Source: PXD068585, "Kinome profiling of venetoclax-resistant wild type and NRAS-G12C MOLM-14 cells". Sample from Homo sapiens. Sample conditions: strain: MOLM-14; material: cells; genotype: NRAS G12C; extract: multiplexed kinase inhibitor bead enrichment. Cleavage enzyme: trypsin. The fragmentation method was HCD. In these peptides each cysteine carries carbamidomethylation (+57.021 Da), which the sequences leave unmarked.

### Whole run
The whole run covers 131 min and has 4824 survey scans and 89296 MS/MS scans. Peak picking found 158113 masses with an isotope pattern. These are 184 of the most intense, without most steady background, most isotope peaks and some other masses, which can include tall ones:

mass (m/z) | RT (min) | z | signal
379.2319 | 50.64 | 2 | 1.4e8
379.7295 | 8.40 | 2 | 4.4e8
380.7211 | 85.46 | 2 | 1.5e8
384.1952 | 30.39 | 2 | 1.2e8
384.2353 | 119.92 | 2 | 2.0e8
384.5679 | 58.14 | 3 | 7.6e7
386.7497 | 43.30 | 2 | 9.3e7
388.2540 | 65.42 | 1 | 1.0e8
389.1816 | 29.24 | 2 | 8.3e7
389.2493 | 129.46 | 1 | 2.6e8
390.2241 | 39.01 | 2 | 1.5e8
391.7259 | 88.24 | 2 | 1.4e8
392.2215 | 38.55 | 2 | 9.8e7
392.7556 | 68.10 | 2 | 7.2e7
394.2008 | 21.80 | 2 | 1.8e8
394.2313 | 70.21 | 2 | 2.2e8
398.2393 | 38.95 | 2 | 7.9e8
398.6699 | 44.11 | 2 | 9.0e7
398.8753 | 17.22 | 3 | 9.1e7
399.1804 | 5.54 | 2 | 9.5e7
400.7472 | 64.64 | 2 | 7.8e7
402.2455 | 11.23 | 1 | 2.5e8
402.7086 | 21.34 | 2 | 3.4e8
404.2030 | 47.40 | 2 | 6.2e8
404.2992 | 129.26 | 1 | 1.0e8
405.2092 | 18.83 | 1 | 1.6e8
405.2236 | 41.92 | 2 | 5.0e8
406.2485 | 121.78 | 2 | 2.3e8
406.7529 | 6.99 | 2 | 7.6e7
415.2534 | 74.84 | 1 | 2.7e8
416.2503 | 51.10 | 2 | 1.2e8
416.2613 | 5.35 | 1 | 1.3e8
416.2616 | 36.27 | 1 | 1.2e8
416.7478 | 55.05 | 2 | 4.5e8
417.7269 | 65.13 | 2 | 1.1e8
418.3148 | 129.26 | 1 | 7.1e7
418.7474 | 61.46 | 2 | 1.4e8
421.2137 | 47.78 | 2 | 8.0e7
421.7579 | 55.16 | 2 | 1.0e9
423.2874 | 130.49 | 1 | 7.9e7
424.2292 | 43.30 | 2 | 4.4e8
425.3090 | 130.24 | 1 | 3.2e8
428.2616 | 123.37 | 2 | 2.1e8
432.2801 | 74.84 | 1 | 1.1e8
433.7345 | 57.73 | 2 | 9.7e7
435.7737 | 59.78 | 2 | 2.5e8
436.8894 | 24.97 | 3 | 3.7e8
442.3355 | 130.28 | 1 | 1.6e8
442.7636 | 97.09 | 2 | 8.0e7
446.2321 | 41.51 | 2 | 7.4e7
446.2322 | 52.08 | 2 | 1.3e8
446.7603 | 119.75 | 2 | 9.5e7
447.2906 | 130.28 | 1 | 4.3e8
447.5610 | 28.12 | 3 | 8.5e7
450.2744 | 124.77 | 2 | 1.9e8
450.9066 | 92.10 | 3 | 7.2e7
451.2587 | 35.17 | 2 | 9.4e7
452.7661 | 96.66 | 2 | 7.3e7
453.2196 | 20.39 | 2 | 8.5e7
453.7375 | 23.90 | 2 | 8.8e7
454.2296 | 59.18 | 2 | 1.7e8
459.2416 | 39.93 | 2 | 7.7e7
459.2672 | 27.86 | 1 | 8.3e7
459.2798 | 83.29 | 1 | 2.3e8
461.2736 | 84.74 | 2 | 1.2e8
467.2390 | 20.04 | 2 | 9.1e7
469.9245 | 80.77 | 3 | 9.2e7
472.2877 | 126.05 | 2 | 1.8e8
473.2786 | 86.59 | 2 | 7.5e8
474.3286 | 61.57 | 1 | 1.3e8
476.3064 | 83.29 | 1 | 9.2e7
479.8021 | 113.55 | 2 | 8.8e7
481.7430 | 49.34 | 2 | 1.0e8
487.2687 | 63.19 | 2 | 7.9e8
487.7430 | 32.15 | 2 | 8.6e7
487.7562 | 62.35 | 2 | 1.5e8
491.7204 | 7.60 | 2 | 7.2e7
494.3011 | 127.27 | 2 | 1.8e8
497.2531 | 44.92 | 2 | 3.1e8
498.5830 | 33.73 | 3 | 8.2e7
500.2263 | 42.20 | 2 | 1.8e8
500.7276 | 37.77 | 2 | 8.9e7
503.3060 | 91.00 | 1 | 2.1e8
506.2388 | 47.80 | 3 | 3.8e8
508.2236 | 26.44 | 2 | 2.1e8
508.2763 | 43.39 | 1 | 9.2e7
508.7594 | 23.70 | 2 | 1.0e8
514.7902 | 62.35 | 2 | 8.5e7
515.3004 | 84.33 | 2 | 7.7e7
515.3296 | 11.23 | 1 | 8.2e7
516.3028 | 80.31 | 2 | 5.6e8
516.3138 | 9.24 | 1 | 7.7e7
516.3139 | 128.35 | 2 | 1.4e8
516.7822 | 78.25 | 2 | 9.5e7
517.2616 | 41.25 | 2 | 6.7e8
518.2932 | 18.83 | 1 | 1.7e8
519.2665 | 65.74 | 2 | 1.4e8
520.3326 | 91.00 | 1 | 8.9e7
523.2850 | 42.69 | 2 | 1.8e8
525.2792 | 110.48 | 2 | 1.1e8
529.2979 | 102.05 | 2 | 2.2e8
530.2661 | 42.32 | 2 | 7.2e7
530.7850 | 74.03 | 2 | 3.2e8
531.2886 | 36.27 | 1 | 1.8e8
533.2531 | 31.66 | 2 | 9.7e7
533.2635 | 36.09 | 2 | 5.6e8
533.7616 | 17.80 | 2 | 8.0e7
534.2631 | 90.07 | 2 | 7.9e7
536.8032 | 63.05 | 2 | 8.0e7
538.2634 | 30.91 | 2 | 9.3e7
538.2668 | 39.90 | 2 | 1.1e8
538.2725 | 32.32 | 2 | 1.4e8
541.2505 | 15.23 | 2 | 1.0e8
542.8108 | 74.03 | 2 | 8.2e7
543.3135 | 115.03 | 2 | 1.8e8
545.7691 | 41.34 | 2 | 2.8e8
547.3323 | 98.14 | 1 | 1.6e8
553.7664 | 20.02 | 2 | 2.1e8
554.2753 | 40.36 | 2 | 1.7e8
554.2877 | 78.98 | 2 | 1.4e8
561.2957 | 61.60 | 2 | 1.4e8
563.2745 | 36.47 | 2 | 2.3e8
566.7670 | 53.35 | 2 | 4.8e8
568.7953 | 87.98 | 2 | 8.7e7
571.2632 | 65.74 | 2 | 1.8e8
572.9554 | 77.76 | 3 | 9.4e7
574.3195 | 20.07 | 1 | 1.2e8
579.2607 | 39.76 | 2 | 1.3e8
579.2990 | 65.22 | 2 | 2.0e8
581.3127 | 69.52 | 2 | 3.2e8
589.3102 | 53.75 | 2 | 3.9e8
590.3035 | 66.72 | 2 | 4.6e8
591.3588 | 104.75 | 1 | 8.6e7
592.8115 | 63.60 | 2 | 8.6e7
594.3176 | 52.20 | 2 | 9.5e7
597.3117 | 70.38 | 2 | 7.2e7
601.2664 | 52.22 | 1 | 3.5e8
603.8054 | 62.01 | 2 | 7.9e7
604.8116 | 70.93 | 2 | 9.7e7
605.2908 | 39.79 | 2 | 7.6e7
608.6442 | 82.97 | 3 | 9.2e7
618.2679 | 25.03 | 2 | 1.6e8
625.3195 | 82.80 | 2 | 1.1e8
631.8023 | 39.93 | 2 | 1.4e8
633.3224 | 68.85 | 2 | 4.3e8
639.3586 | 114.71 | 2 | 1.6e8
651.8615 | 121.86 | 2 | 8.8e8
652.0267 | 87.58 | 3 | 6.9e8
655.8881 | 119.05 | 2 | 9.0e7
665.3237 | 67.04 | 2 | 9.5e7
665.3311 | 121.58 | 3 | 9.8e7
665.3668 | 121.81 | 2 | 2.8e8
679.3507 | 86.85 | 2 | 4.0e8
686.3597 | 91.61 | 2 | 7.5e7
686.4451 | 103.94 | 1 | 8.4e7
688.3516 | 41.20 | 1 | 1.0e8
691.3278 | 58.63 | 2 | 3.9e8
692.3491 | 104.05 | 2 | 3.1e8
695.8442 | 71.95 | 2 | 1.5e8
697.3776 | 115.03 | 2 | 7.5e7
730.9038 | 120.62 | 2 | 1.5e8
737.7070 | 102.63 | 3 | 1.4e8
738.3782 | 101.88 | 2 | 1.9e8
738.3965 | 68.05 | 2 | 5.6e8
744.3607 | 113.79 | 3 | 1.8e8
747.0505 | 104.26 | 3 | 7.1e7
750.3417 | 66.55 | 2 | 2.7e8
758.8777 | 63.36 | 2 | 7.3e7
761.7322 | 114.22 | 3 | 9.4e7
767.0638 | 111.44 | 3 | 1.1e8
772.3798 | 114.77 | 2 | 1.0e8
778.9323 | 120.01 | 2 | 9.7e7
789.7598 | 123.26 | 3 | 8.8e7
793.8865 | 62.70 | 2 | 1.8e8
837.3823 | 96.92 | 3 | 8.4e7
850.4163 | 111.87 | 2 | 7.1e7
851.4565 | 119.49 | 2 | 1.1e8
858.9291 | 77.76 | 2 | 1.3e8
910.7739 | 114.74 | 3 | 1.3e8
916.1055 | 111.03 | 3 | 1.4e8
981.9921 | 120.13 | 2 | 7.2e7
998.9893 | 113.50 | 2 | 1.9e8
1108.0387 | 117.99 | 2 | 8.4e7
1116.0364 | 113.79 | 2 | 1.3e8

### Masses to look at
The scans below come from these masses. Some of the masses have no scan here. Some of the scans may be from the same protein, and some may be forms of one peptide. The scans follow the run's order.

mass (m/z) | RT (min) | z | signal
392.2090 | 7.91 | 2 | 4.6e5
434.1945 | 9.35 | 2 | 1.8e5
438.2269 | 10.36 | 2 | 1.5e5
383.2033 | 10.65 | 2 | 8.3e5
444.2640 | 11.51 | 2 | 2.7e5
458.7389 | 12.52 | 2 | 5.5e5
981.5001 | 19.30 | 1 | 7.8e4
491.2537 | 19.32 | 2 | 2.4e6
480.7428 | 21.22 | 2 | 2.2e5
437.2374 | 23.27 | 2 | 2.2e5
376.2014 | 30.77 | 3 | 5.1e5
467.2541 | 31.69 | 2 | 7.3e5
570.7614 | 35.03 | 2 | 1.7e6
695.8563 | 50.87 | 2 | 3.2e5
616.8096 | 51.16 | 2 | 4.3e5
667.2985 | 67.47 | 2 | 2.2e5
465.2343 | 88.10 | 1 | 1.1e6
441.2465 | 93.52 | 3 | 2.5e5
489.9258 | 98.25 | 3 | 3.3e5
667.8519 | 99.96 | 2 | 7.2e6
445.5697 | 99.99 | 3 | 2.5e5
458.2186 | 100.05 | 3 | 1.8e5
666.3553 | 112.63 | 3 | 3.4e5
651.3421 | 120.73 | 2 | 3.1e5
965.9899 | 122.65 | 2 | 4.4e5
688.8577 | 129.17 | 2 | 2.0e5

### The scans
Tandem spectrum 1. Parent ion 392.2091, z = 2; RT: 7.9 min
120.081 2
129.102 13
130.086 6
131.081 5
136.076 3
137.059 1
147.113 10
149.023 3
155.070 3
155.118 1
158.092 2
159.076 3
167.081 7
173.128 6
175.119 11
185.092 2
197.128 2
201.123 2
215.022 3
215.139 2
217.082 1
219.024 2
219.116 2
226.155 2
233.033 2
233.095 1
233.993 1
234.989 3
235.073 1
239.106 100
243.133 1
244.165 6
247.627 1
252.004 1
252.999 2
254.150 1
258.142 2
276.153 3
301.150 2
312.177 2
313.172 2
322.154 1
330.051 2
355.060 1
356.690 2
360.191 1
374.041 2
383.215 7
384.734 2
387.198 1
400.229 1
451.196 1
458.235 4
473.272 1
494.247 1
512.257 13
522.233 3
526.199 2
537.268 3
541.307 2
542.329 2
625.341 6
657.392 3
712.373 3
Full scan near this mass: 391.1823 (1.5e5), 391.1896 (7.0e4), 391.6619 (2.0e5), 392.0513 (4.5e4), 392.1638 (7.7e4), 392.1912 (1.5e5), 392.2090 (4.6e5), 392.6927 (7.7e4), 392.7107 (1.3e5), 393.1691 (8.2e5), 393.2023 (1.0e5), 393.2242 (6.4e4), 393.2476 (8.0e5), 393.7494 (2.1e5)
Leading candidate: ASLEAHR (prob. 99%)
Source protein: Serine/threonine-protein phosphatase 6 regulatory subunit 2 (PPP6R2, O75170)
Matched peaks: 512.257: y4, 175.119: y1, 383.215: y3, 244.165: a3, 625.341: y5, 131.081: a2, 712.373: y6, 159.076: b2, 313.172: y5(2+), 158.092: y1-NH3, 356.690: y6(2+), 312.177: y2, 254.150: b3-H2O, 494.247: y4-H2O, 247.627: y4-H2O(2+)

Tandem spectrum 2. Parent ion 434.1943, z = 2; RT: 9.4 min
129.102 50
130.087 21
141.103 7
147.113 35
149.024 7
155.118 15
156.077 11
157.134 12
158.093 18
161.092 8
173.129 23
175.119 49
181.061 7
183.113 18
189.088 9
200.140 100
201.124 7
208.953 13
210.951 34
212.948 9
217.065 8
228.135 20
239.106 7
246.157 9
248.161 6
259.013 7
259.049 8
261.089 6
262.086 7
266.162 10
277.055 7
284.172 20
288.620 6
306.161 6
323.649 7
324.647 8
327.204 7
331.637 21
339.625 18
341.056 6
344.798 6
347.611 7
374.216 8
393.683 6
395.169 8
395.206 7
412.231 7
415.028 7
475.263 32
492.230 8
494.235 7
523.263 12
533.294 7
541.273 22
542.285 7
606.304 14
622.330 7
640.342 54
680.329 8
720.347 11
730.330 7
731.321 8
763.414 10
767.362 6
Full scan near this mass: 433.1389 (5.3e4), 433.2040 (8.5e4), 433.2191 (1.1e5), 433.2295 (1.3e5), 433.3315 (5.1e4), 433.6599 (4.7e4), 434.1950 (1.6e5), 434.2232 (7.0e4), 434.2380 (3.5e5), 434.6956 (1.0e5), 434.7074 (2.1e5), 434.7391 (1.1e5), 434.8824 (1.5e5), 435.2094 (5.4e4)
Leading candidate: M(ox)NMTQAR (prob. 99%)
Source protein: Erlin-1 (ERLIN1, O75477)
Matched peaks: 175.119: y1, 475.263: y4, 158.093: y1-NH3, 606.304: y5, 720.347: y6, 246.157: y2, 374.216: y3, 262.086: b2
Looks chimeric with: NLVEQHK, charge 2, m/z 434.24; its peaks: 147.113: y1, 228.135: b2, 284.172: y2, 327.204: b3, 412.231: y3, 541.273: y4, 640.342: y5

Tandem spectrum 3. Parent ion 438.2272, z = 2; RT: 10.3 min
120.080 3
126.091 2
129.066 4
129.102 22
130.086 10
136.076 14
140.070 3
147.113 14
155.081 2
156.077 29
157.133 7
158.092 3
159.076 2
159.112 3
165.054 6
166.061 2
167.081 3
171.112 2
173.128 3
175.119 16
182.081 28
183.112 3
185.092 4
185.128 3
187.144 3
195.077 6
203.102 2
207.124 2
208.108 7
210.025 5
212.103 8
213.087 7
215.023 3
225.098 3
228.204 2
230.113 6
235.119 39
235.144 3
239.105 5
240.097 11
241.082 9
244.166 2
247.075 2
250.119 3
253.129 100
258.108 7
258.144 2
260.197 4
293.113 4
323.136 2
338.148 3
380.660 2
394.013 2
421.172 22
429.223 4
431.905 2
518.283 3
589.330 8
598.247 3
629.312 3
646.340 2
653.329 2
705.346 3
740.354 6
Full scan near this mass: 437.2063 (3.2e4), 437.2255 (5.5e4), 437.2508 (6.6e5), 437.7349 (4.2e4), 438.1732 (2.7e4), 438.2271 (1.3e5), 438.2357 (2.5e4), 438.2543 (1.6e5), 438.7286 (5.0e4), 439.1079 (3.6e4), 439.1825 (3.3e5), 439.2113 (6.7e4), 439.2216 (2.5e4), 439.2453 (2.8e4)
Leading candidate: QTQEEIK (prob. 90%)
Source protein: Oxysterol-binding protein-related protein 8 (OSBPL8, Q9BZF1)
Matched peaks: 129.102: y1-H2O, 147.113: y1, 130.086: y1-NH3, 212.103: b2-H2O, 213.087: b2-NH3, 230.113: b2, 429.223: precursor-H2O(2+), 260.197: y2, 629.312: y5-NH3, 598.247: b5-H2O, 518.283: y4, 646.340: y5

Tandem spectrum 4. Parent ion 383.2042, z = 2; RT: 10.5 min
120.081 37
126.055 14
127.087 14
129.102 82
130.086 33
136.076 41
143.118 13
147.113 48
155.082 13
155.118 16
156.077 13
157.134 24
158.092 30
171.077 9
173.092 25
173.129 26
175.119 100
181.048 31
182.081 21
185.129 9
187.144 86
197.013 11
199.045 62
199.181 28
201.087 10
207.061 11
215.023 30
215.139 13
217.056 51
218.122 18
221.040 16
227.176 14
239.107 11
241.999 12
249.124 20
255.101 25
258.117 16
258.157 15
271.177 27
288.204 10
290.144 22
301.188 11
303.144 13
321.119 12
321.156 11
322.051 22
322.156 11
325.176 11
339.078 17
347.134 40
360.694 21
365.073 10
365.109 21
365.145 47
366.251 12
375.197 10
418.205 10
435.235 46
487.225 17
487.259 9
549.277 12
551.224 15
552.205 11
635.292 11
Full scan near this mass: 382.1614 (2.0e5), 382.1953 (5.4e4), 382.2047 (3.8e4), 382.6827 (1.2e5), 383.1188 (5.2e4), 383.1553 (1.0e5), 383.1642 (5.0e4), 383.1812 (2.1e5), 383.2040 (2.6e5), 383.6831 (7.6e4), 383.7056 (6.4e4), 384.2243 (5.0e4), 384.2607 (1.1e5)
Leading candidate: no peptide assigned

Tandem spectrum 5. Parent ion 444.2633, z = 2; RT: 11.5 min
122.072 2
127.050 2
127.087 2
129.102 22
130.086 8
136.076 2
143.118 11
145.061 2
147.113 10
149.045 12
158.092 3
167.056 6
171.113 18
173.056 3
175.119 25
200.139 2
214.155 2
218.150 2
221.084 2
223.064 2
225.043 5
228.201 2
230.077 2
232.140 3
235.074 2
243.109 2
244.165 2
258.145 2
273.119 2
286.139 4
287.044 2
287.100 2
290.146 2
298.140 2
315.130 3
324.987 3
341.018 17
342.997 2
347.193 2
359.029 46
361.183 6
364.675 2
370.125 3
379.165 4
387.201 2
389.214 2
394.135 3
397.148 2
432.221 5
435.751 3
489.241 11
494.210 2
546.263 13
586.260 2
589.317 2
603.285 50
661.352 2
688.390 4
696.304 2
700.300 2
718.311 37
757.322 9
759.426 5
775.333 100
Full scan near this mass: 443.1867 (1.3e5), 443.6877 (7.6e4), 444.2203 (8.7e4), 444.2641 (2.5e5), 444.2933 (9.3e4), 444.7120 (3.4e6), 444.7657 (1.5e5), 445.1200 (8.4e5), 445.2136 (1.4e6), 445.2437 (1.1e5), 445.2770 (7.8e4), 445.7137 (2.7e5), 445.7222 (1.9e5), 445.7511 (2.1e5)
Leading candidate: KAVIEAEK (prob. 90%)
Source protein: Erlin-1 (ERLIN1, O75477)
Matched peaks: 129.102: y1-H2O, 147.113: y1, 130.086: y1-NH3, 759.426: y7, 688.390: y6, 435.751: precursor-NH3(2+), 258.145: y2-H2O, 347.193: y3, 200.139: b2, 589.317: y5

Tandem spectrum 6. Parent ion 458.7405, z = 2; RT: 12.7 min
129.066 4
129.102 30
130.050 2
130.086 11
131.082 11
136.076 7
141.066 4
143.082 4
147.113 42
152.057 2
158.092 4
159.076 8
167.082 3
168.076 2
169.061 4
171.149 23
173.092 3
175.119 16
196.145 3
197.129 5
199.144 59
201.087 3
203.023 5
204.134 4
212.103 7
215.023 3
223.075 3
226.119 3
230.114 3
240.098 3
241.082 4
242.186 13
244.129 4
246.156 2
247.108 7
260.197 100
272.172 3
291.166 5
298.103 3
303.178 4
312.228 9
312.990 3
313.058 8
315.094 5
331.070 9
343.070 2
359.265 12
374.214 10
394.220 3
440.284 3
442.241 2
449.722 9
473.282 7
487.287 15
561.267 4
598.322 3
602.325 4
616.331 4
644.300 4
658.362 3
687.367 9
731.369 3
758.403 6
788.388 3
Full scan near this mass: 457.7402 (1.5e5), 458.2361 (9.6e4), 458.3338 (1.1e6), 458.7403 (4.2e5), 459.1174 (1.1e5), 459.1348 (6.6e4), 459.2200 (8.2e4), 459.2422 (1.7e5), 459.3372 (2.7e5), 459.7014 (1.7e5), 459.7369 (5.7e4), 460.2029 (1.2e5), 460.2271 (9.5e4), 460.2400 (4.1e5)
Leading candidate: ASAAEPVGSK (prob. 99%)
Source protein: D-beta-hydroxybutyrate dehydrogenase, mitochondrial (BDH1, Q02338)
Matched peaks: 147.113: y1, 129.102: y1-H2O, 487.287: y5, 130.086: y1-NH3, 131.082: a2, 687.367: y7, 159.076: b2, 212.103: b3-H2O, 758.403: y8, 291.166: y3, 616.331: y6, 141.066: b2-H2O, 244.129: VGS internal, 598.322: y6-H2O, 226.119: VGS-H2O internal, 230.114: b3

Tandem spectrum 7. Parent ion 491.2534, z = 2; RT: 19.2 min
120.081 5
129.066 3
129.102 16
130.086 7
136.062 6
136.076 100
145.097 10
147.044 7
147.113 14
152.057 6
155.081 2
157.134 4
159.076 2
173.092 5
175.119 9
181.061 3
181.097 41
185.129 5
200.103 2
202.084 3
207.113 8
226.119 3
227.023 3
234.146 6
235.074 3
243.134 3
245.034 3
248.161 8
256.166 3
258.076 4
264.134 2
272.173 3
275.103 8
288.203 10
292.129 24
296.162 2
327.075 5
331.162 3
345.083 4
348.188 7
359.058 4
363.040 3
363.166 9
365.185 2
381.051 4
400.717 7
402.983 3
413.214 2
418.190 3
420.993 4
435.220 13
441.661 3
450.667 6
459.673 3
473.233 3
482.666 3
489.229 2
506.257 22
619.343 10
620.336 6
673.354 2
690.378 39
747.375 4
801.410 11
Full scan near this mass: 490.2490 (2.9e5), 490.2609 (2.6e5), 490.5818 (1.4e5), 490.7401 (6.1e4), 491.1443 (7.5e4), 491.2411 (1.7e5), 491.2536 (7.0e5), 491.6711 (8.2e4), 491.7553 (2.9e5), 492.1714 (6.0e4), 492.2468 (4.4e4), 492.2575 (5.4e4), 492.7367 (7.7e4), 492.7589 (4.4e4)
Leading candidate: YQAIASNSK (prob. 99%)
Source protein: Erlin-1 (ERLIN1, O75477)
Matched peaks: 136.076: Y immonium, 690.378: y7, 292.129: b2, 506.257: y5, 129.102: y1-H2O, 147.113: y1, 435.220: y4, 801.410: y8-NH3, 619.343: y6, 363.166: b3, 275.103: b2-NH3, 400.717: y8-H2O(2+), 130.086: y1-NH3, 348.188: y3, 234.146: y2, 185.129: AI internal, 157.134: AI-CO internal, 256.166: AIA internal, 418.190: y4-NH3, 202.084: SN internal, 331.162: y3-NH3, 159.076: AS internal, 200.103: QA internal, 489.229: y5-NH3, 264.134: a2, 673.354: y7-NH3

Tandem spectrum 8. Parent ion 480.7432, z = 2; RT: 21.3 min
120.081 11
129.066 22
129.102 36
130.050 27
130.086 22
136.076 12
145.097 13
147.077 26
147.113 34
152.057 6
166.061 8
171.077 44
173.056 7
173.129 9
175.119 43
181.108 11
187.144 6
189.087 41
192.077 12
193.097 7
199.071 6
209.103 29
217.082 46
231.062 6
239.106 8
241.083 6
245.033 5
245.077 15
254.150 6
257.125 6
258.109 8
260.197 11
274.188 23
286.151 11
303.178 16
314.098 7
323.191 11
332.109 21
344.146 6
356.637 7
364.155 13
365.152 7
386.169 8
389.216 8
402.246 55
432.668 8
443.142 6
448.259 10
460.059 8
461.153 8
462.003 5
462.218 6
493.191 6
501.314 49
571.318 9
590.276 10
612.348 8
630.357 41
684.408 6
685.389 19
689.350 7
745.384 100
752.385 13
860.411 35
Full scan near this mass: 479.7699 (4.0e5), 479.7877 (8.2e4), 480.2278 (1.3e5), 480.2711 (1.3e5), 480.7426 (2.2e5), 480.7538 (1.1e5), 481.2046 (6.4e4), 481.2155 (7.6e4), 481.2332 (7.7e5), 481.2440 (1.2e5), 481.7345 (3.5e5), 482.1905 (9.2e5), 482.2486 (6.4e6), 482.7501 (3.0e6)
Leading candidate: AHYEAEIK (prob. 90%)
Source protein: Glomulin (GLMN, Q92990)
Matched peaks: 129.102: y1-H2O, 147.113: y1, 209.103: b2, 130.086: y1-NH3, 752.385: y6, 136.076: Y immonium, 181.108: a2, 260.197: y2, 571.318: y5-H2O
Looks chimeric with: TDDEVVQR, charge 2, m/z 481.23; its peaks: 175.119: y1, 217.082: b2, 303.178: y2, 332.109: b3, 402.246: y3, 461.153: b4, 501.314: y4, 630.357: y5, 745.384: y6, 860.411: y7

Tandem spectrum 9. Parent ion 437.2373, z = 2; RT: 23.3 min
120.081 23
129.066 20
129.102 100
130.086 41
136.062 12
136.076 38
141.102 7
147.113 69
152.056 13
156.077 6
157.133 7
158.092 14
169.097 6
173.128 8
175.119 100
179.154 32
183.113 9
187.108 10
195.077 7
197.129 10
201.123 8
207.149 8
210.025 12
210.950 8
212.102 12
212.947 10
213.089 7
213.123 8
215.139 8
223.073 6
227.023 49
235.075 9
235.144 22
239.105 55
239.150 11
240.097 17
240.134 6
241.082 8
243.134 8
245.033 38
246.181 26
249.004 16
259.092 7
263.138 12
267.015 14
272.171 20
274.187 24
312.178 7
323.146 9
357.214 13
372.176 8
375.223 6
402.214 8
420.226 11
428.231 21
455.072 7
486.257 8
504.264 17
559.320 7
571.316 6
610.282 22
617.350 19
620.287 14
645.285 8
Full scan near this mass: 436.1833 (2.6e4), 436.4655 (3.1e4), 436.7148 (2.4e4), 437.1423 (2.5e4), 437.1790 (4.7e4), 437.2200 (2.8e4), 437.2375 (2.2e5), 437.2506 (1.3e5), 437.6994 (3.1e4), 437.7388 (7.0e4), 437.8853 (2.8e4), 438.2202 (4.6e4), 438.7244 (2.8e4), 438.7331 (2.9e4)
Leading candidate: QQLEEVK (prob. 90%)
Source protein: RUN and FYVE domain-containing protein 1 (RUFY1, Q96T51) (or a close relative)
Matched peaks: 129.102: y1-H2O, 147.113: y1, 130.086: y1-NH3, 246.181: y2, 610.282: b5-H2O, 428.231: precursor-H2O(2+), 617.350: y5, 504.264: y4, 240.097: b2-NH3, 357.214: y3-H2O, 486.257: y4-H2O, 372.176: LEE internal, 375.223: y3

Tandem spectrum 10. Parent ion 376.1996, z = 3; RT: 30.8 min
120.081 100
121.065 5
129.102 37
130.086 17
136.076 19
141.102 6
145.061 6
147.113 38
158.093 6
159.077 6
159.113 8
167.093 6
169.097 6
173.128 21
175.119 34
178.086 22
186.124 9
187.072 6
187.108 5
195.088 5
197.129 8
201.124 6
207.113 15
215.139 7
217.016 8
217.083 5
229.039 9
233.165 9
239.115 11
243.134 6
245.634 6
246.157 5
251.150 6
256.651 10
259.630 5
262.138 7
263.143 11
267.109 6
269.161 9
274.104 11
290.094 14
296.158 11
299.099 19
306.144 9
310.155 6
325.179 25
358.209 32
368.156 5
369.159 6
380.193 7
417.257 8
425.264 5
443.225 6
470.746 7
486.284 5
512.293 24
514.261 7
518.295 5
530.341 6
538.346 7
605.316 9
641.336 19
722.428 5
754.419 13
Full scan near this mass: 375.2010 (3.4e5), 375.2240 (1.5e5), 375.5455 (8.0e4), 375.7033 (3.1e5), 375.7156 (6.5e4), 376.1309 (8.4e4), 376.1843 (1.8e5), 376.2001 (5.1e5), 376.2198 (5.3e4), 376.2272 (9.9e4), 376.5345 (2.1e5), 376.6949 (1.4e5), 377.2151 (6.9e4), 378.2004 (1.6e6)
Leading candidate: VSGELEHVTR (prob. 99%)
Source protein: ATP-dependent 6-phosphofructokinase, liver type (PFKL, P17858)
Matched peaks: 175.119: y1, 358.209: y3-NH3, 512.293: y4, 641.336: y5, 754.419: y6, 274.104: SGE internal, 256.651: y4(2+), 159.113: a2, 514.261: y9(2+), 470.746: y8(2+), 380.193: LEH internal, 158.093: y1-NH3, 169.097: b2-H2O, 187.108: b2

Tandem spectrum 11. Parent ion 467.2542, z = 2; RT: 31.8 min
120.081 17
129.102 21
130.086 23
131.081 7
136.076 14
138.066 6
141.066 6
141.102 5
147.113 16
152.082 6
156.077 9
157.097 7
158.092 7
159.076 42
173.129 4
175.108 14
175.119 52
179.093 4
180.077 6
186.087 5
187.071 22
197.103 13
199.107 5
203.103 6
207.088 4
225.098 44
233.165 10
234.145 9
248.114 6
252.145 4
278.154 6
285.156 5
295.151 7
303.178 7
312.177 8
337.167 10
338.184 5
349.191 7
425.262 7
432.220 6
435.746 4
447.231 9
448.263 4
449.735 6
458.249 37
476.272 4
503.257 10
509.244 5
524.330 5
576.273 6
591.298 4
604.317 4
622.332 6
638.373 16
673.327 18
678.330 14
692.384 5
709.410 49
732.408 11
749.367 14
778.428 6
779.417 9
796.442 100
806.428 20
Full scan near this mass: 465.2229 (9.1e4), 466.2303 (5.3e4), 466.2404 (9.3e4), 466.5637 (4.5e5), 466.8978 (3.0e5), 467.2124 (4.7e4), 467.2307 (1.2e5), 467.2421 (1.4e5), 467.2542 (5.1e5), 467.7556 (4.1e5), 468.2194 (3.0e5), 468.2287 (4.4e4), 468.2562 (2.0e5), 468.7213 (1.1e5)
Leading candidate: HSPSPRPR (prob. 80%)
Source protein: Serine/arginine repetitive matrix protein 1 (SRRM1, Q8IYB3), if the peptide is right
Matched peaks: 796.442: y7, 175.119: y1, 709.410: y6, 225.098: b2, 458.249: precursor-H2O(2+), 197.103: a2, 779.417: y7-NH3, 158.092: y1-NH3, 778.428: y7-H2O, 692.384: y6-NH3, 207.088: b2-H2O
Looks chimeric with: DAASDLESK, charge 2, m/z 468.22; its peaks: 147.113: y1, 187.071: b2, 234.145: y2, 476.272: y4, 591.298: y5, 678.330: y6, 749.367: y7

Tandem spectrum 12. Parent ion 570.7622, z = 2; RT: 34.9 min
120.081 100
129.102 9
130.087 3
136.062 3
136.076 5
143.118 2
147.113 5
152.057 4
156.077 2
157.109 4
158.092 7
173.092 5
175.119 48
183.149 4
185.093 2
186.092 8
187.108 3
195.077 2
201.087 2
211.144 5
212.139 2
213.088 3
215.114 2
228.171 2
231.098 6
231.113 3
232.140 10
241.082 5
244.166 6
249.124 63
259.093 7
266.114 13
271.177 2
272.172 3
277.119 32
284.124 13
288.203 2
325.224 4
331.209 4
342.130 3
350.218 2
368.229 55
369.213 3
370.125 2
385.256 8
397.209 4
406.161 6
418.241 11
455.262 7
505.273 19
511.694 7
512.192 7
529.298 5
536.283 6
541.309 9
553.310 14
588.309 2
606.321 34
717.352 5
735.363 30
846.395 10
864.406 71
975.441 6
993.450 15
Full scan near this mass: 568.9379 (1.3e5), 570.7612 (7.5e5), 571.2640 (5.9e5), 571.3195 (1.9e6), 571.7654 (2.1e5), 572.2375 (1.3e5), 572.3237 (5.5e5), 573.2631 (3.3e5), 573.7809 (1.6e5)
Leading candidate: FEEETSSVGR (prob. 99%)
Source protein: 5-azacytidine-induced protein 2 (AZI2, Q9H6S1)
Matched peaks: 120.081: F immonium, 864.406: y8, 249.124: a2, 175.119: y1, 606.321: y6, 277.119: b2, 735.363: y7, 505.273: y5, 993.450: y9, 418.241: y4, 846.395: y8-H2O, 232.140: y2, 259.093: EE internal, 158.092: y1-NH3, 975.441: y9-H2O, 231.098: ET internal, 406.161: b3, 241.082: EE-H2O internal, 717.352: y7-H2O, 157.109: y1-H2O, 331.209: y3, 213.088: ET-H2O internal, 187.108: SV internal, 215.114: y2-NH3, 588.309: y6-H2O

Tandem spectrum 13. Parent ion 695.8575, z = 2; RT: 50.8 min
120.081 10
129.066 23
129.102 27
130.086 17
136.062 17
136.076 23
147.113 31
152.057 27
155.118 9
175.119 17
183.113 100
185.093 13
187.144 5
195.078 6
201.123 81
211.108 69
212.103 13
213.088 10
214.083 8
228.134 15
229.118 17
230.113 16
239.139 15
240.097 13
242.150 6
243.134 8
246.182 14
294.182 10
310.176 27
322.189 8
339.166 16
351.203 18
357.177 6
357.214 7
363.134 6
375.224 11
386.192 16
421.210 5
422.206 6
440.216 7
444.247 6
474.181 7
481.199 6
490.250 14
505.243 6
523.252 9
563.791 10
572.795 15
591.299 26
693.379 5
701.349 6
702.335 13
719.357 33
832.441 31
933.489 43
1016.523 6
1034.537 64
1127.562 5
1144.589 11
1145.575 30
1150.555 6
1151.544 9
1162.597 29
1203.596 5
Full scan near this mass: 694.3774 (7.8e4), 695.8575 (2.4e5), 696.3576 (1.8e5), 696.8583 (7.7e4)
Leading candidate: (ac)-SVQTTLQTDEVK (prob. 75%)
Source protein: Erlin-1 (ERLIN1, O75477) (or a close relative), if the peptide is right
Matched peaks: 201.123: a2, 211.108: b2-H2O, 1034.537: y9, 933.489: y8, 719.357: y6, 832.441: y7, 147.113: y1, 1145.575: y10-NH3, 1162.597: y10, 129.102: y1-H2O, 591.299: y5, 229.118: b2, 130.086: y1-NH3, 230.113: QT internal, 339.166: b3-H2O, 572.795: y10-H2O(2+), 228.134: VQ internal, 246.182: y2, 490.250: y4, 212.103: QT-H2O internal, 702.335: y6-NH3, 1144.589: y10-H2O, 375.224: y3, 440.216: b4-H2O, 357.214: y3-H2O, 474.181: QTDE internal, 357.177: b3, 701.349: y6-H2O, 444.247: QTTL internal, 242.150: LQ internal, 1016.523: y9-H2O

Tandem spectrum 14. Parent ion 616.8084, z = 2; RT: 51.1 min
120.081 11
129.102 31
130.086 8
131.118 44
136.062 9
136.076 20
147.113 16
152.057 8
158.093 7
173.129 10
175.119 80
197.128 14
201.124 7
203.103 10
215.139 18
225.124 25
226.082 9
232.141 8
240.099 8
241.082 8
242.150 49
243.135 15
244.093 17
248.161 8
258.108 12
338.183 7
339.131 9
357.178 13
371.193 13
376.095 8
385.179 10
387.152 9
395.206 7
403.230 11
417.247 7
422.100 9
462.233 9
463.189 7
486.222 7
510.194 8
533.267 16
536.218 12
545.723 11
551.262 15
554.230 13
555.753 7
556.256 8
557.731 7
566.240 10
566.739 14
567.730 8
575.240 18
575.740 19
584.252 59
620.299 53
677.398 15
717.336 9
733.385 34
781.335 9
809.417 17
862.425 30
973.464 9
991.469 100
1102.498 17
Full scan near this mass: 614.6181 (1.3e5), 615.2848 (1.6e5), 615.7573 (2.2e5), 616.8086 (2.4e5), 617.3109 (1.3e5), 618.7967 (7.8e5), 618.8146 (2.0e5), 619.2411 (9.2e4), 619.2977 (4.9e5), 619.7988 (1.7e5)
Leading candidate: LQEELSAATDR (prob. 99%)
Source protein: RUN and FYVE domain-containing protein 1 (RUFY1, Q96T51)
Matched peaks: 991.469: y9, 175.119: y1, 620.299: y6, 242.150: b2, 733.385: y7, 862.425: y8, 225.124: b2-NH3, 215.139: EL-CO internal, 1102.498: y10-NH3, 533.267: y5, 243.135: EL internal, 551.262: y10-H2O(2+), 371.193: b3, 258.108: QE internal, 173.129: LS-CO internal, 973.464: y9-H2O, 462.233: y4, 387.152: QEE internal, 240.099: QE-H2O internal, 158.093: y1-NH3, 201.124: LS internal

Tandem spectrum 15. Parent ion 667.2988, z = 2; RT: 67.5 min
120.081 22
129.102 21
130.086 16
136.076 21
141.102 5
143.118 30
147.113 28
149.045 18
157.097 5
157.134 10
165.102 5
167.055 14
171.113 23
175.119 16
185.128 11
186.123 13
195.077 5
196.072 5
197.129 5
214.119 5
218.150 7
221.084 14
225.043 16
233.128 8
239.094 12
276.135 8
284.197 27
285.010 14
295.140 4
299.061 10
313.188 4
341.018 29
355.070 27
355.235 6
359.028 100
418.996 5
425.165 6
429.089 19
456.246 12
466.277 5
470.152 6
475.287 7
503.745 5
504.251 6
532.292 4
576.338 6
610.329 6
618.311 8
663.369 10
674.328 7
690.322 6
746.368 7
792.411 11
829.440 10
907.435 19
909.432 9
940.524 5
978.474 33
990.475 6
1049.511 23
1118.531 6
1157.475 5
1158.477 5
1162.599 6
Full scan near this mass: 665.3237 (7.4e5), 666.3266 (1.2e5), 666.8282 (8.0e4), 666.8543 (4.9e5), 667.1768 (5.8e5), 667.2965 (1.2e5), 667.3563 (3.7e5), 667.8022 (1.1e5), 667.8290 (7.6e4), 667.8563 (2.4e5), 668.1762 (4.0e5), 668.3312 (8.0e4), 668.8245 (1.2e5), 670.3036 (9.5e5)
Leading candidate: (pyro)-QTDPYQEDNLK (prob. 90%)
Source protein: 5-azacytidine-induced protein 2 (AZI2, Q9H6S1)
Matched peaks: 147.113: y1, 129.102: y1-H2O, 136.076: Y immonium, 130.086: y1-NH3, 909.432: y7, 618.311: y5, 746.368: y6, 504.251: y8(2+) isotope, 425.165: b4, 503.745: y8(2+), 195.077: b2-H2O
Looks chimeric with: GILAADESTGSIAK, charge 2, m/z 666.85; its peaks: 171.113: b2, 218.150: y2, 284.197: b3, 355.235: b4, 475.287: y5, 576.338: y6, 663.369: y7, 792.411: y8, 907.435: y9, 978.474: y10, 1049.511: y11, 1162.599: y12

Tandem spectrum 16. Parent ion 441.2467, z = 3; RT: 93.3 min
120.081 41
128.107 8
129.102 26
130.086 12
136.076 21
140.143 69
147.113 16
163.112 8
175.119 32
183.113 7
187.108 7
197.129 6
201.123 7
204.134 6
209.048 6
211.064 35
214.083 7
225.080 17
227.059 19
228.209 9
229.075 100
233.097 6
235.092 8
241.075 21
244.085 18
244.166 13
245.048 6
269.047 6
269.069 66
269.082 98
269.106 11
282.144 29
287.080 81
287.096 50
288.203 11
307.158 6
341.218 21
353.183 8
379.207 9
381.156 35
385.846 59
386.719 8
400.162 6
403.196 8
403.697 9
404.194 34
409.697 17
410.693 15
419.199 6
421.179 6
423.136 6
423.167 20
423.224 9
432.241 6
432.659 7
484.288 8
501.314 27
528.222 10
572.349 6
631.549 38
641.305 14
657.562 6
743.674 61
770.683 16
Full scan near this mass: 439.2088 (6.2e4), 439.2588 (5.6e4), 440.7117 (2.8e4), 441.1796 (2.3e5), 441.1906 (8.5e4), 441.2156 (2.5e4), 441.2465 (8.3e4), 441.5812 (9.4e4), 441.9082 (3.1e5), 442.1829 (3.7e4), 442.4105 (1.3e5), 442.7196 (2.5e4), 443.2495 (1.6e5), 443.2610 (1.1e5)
Leading candidate: DFHQLLLNPPK (prob. 90%)
Source protein: Serine/threonine-protein phosphatase 6 regulatory subunit 2 (PPP6R2, O75170)
Matched peaks: 120.081: F immonium, 129.102: y1-H2O, 341.218: y3, 147.113: y1, 641.305: b5, 244.166: y2, 130.086: y1-NH3, 528.222: b4, 400.162: b3

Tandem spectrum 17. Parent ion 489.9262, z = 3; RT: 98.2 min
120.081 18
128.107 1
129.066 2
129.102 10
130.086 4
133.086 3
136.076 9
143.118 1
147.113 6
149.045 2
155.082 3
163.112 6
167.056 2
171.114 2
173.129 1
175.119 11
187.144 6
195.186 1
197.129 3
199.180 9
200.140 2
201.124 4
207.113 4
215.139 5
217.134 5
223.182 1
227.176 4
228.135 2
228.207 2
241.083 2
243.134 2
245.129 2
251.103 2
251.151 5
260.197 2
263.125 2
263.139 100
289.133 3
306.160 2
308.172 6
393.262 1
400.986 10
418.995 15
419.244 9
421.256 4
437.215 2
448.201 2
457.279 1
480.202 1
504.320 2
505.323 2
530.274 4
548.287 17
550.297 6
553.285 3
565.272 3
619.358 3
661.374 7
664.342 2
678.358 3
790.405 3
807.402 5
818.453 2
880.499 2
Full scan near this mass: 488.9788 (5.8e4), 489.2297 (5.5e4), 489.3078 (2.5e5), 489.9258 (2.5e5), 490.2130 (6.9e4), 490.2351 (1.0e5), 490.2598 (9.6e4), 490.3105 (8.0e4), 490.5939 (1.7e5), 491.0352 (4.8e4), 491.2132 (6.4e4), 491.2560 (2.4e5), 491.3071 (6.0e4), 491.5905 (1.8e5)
Leading candidate: IHGLEQELELMR (prob. 99%)
Source protein: 5-azacytidine-induced protein 2 (AZI2, Q9H6S1)
Matched peaks: 548.287: y4, 175.119: y1, 419.244: y3, 661.374: y5, 550.297: b5, 308.172: b3, 807.402: b7, 251.151: b2, 421.256: b4, 530.274: y4-H2O, 678.358: b6, 289.133: y2-NH3, 437.215: HGLE internal, 306.160: y2, 393.262: a4

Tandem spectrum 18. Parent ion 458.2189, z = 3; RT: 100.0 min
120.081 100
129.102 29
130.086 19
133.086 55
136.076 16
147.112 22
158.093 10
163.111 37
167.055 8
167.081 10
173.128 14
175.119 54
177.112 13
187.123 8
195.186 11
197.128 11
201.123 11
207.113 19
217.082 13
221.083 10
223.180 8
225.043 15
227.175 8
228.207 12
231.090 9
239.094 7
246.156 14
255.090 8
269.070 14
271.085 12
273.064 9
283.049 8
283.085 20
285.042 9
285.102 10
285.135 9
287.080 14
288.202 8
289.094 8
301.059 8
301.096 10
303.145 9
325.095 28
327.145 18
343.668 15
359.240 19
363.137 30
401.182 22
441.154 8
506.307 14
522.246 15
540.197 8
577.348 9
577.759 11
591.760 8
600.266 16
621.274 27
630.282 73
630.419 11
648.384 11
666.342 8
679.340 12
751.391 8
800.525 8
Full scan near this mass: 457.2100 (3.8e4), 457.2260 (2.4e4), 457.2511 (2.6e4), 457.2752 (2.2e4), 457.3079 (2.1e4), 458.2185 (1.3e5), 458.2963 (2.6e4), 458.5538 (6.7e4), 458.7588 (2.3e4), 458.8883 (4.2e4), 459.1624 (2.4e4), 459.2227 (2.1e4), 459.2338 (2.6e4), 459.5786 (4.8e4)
Leading candidate: ISEIEDAAFLAR and a calcium ion in place of two protons (+37.947 Da), position not fixed by the fragments (prob. 90%)
Source protein: Erlin-1 (ERLIN1, O75477) (or a close relative)
Matched peaks: 120.081: F immonium, 630.282: y11(2+), 175.119: y1, 621.274: y11-H2O(2+), 401.182: y7(2+), 359.240: y3, 522.246: y9(2+), 506.307: y4, 246.156: y2, 173.128: a2, 201.123: b2, 577.759: y10-H2O(2+), 648.384: y6, 158.093: y1-NH3, 577.348: y5

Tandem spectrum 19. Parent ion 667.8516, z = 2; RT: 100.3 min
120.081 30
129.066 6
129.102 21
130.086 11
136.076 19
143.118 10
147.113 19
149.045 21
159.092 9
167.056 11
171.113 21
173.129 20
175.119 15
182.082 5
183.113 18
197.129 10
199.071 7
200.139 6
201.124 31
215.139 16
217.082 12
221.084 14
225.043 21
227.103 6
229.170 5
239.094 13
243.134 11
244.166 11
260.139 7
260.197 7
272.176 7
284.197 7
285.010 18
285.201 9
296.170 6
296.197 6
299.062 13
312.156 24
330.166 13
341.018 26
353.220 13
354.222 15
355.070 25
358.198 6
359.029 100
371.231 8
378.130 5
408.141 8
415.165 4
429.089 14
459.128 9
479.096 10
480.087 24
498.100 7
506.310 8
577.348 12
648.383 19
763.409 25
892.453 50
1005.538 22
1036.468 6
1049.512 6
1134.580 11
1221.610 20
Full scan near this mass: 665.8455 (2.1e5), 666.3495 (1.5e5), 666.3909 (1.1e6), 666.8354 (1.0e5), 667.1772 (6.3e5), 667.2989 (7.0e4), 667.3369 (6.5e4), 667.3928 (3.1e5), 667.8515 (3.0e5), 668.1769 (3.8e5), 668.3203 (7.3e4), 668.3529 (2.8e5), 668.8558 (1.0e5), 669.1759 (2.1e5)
Against scan 18, the neutral mass is about 37.95 Da lighter. Recurring here: scan 18's b2, y1, y4, y5 and y6.
Leading candidate: ISEIEDAAFLAR (prob. 99%)
Source protein: Erlin-1 (ERLIN1, O75477) (or a close relative)
Matched peaks: 892.453: y8, 201.124: b2, 120.081: F immonium, 763.409: y7, 312.156: b3-H2O, 1005.538: y9, 173.129: a2, 1221.610: y11, 648.383: y6, 183.113: b2-H2O, 175.119: y1, 330.166: b3, 577.348: y5, 1134.580: y10, 506.310: y4

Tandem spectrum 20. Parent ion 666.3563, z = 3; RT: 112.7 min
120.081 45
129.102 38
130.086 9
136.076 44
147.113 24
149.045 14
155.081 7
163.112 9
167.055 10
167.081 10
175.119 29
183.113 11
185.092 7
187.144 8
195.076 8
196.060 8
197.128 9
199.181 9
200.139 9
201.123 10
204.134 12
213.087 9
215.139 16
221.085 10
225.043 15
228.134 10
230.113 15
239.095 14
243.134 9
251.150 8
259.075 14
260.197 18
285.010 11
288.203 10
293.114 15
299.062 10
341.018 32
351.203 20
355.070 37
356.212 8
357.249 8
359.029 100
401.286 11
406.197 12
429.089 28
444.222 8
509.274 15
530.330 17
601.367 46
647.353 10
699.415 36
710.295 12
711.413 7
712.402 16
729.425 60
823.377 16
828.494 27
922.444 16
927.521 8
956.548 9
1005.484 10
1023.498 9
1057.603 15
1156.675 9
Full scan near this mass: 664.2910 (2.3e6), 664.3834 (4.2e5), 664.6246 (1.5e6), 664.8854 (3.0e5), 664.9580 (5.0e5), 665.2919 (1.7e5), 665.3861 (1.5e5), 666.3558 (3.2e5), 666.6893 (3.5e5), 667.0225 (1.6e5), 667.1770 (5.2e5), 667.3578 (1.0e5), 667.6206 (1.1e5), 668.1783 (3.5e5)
Leading candidate: EM(ox)SNLHLVTQVQAELLR (prob. 99%)
Source protein: 5-azacytidine-induced protein 2 (AZI2, Q9H6S1)
Matched peaks: 729.425: y6, 601.367: y5, 175.119: y1, 828.494: y7, 530.330: y4, 823.377: b7-H2O, 712.402: y6-NH3, 922.444: b8-H2O, 1057.603: y9, 259.075: b2-H2O, 710.295: b6-H2O, 401.286: y3, 288.203: y2, 1023.498: b9-H2O, 1156.675: y10, 213.087: b2-CH4SO, 956.548: y8, 356.212: y6-H2O(2+), 711.413: y6-H2O

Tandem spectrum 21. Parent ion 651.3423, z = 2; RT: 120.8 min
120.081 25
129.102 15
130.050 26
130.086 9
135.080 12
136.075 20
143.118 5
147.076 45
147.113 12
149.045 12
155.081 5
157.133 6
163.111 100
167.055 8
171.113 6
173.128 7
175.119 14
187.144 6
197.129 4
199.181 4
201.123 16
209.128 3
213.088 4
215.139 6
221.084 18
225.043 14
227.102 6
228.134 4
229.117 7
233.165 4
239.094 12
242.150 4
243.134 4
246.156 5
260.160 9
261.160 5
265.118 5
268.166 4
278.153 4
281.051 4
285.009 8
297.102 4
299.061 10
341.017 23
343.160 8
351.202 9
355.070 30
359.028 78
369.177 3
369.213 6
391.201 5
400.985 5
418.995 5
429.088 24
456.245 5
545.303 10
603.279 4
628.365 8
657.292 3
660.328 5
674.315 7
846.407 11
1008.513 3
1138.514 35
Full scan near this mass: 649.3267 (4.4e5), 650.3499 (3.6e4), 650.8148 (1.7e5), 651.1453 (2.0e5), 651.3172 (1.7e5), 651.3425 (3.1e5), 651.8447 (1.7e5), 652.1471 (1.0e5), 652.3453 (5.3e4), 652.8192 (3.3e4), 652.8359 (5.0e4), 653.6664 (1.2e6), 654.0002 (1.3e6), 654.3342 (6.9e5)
Leading candidate: DLNLM(ox)APGLTIQ (prob. 99%)
Source protein: Erlin-1 (ERLIN1, O75477)
Matched peaks: 147.076: y1, 130.050: y1-NH3, 201.123: a2, 260.160: y2, 343.160: b3, 628.365: y6, 229.117: b2, 674.315: b6, 456.245: b4, 242.150: y2-H2O, 603.279: b5, 243.134: y2-NH3, 657.292: b6-NH3

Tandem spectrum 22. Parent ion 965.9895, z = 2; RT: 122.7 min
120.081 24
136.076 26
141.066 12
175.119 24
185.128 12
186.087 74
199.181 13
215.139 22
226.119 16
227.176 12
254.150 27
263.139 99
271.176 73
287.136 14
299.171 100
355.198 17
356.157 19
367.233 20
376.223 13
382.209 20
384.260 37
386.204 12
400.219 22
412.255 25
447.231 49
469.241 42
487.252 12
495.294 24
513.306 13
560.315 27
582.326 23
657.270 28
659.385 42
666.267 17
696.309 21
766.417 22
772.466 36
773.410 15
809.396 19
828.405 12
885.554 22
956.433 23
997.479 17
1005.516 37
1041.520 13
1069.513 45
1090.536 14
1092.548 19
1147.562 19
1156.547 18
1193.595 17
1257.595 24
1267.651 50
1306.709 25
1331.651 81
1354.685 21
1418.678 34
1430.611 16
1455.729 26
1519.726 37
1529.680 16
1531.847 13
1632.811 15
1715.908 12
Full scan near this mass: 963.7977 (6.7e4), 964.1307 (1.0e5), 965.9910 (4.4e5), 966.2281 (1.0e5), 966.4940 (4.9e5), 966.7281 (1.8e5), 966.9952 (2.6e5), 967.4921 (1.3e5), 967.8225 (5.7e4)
Leading candidate: GGALLTSPSGPGYHIM(ox)LPF (prob. 98%)
Source protein: Erlin-1 (ERLIN1, O75477)
Matched peaks: 299.171: b4, 263.139: y2, 1331.651: y12, 186.087: b3, 271.176: a4, 1267.651: y12-CH4SO, 1519.726: y14, 384.260: a5, 1418.678: y13, 136.076: Y immonium, 1455.729: y14-CH4SO, 412.255: b5, 120.081: F immonium, 495.294: b6-H2O, 582.326: b7-H2O, 766.417: b9-H2O, 1354.685: y13-CH4SO, 1147.562: y10, 1632.811: y15, 1090.536: y9, 513.306: b6, 376.223: y3

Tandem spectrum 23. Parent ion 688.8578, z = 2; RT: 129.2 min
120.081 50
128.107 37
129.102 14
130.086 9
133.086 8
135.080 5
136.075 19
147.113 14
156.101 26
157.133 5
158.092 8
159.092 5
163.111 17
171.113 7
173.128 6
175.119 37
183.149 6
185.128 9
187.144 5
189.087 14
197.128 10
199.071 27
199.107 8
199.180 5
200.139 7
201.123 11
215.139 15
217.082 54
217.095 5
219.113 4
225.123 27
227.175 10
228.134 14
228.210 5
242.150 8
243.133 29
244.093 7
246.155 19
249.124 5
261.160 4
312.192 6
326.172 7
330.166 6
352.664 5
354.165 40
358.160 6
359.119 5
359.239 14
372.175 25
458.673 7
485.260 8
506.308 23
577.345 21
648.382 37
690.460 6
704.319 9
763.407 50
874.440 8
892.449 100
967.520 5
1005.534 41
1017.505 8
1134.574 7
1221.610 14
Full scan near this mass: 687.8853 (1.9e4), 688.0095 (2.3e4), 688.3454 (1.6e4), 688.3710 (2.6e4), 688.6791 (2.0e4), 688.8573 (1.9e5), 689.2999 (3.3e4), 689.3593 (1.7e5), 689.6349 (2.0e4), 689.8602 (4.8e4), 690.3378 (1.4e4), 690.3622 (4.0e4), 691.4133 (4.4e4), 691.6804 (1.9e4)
Compared with scan 19, this peptide measures about 42.01 Da heavier. The peaks in common include that scan's y4, y5, y6, y7, y8, y9, y10 and y11. Moved by the same mass: that scan's b2 to 243.133, b3 to 372.175.
Leading candidate: (ac)-ISEIEDAAFLAR (prob. 90%)
Source protein: Erlin-1 (ERLIN1, O75477) (or a close relative)
Matched peaks: 892.449: y8, 217.082: SE internal, 763.407: y7, 120.081: F immonium, 1005.534: y9, 354.165: b3-H2O, 648.382: y6, 128.107: a1, 175.119: y1, 243.133: b2, 199.071: SE-H2O internal, 225.123: b2-H2O, 156.101: b1, 372.175: b3, 506.308: y4, 577.345: y5, 246.155: y2, 215.139: a2, 189.087: SE-CO internal, 359.239: y3, 1221.610: y11, 185.128: LA internal, 485.260: b4, 874.440: y8-H2O, 158.092: y1-NH3, 1134.574: y10, 358.160: IED internal, 330.166: SEI internal, 157.133: LA-CO internal, 219.113: AF internal, 261.160: FL internal

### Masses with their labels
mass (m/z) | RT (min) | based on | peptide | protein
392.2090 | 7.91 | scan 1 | ASLEAHR | PPP6R2
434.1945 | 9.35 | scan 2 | M(ox)NMTQAR | ERLIN1
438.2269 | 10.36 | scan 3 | QTQEEIK | OSBPL8
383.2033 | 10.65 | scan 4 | no label | -
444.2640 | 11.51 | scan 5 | KAVIEAEK | ERLIN1
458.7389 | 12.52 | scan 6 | ASAAEPVGSK | BDH1
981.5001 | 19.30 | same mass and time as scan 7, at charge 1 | YQAIASNSK | ERLIN1
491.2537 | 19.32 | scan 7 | YQAIASNSK | ERLIN1
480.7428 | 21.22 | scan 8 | AHYEAEIK | GLMN
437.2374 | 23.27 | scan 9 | QQLEEVK | RUFY1 (or a close relative)
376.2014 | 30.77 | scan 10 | VSGELEHVTR | PFKL
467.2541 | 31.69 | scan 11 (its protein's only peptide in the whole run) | HSPSPRPR (uncertain) | SRRM1, if the peptide is right (rests on one peptide)
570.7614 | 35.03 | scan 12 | FEEETSSVGR | AZI2
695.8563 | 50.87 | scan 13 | (ac)-SVQTTLQTDEVK (uncertain) | ERLIN1 (or a close relative), if the peptide is right
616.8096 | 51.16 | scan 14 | LQEELSAATDR | RUFY1
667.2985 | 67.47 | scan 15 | (pyro)-QTDPYQEDNLK | AZI2
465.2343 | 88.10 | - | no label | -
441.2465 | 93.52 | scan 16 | DFHQLLLNPPK | PPP6R2
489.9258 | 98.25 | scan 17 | IHGLEQELELMR | AZI2
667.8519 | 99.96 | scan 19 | ISEIEDAAFLAR | ERLIN1 (or a close relative)
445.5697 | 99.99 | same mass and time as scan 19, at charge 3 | ISEIEDAAFLAR | ERLIN1 (or a close relative)
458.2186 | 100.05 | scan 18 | ISEIEDAAFLAR and a calcium ion in place of two protons (+37.947 Da), position not fixed by the fragments | ERLIN1 (or a close relative)
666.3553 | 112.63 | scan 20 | EM(ox)SNLHLVTQVQAELLR | AZI2
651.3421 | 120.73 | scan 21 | DLNLM(ox)APGLTIQ | ERLIN1
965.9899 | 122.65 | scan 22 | GGALLTSPSGPGYHIM(ox)LPF | ERLIN1
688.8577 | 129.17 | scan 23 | (ac)-ISEIEDAAFLAR | ERLIN1 (or a close relative)

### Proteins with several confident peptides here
- Scans 1 and 16: 2 peptides of Serine/threonine-protein phosphatase 6 regulatory subunit 2 (PPP6R2, O75170). These scans cover residues 314-324 and 679-685 of its 966 residues.
- Scans 2, 5, 7, 18, 19, 21, 22 and 23: 6 peptides of Erlin-1 (ERLIN1, O75477). These scans cover residues 1-7, 39-57, 157-168, 215-222, 244-255 and 288-296 of its 348 residues. 1 of the peptides could also come from a close relative. Scan 13 may belong here too.
- Scans 9 and 14: 2 peptides of RUN and FYVE domain-containing protein 1 (RUFY1, Q96T51). These scans cover residues 339-349 and 454-460 of its 708 residues. 1 of the peptides could also come from a close relative.
- Scans 12, 15, 17 and 20: 4 peptides of 5-azacytidine-induced protein 2 (AZI2, Q9H6S1). These scans cover residues 77-86, 169-180, 195-205 and 229-245 of its 392 residues.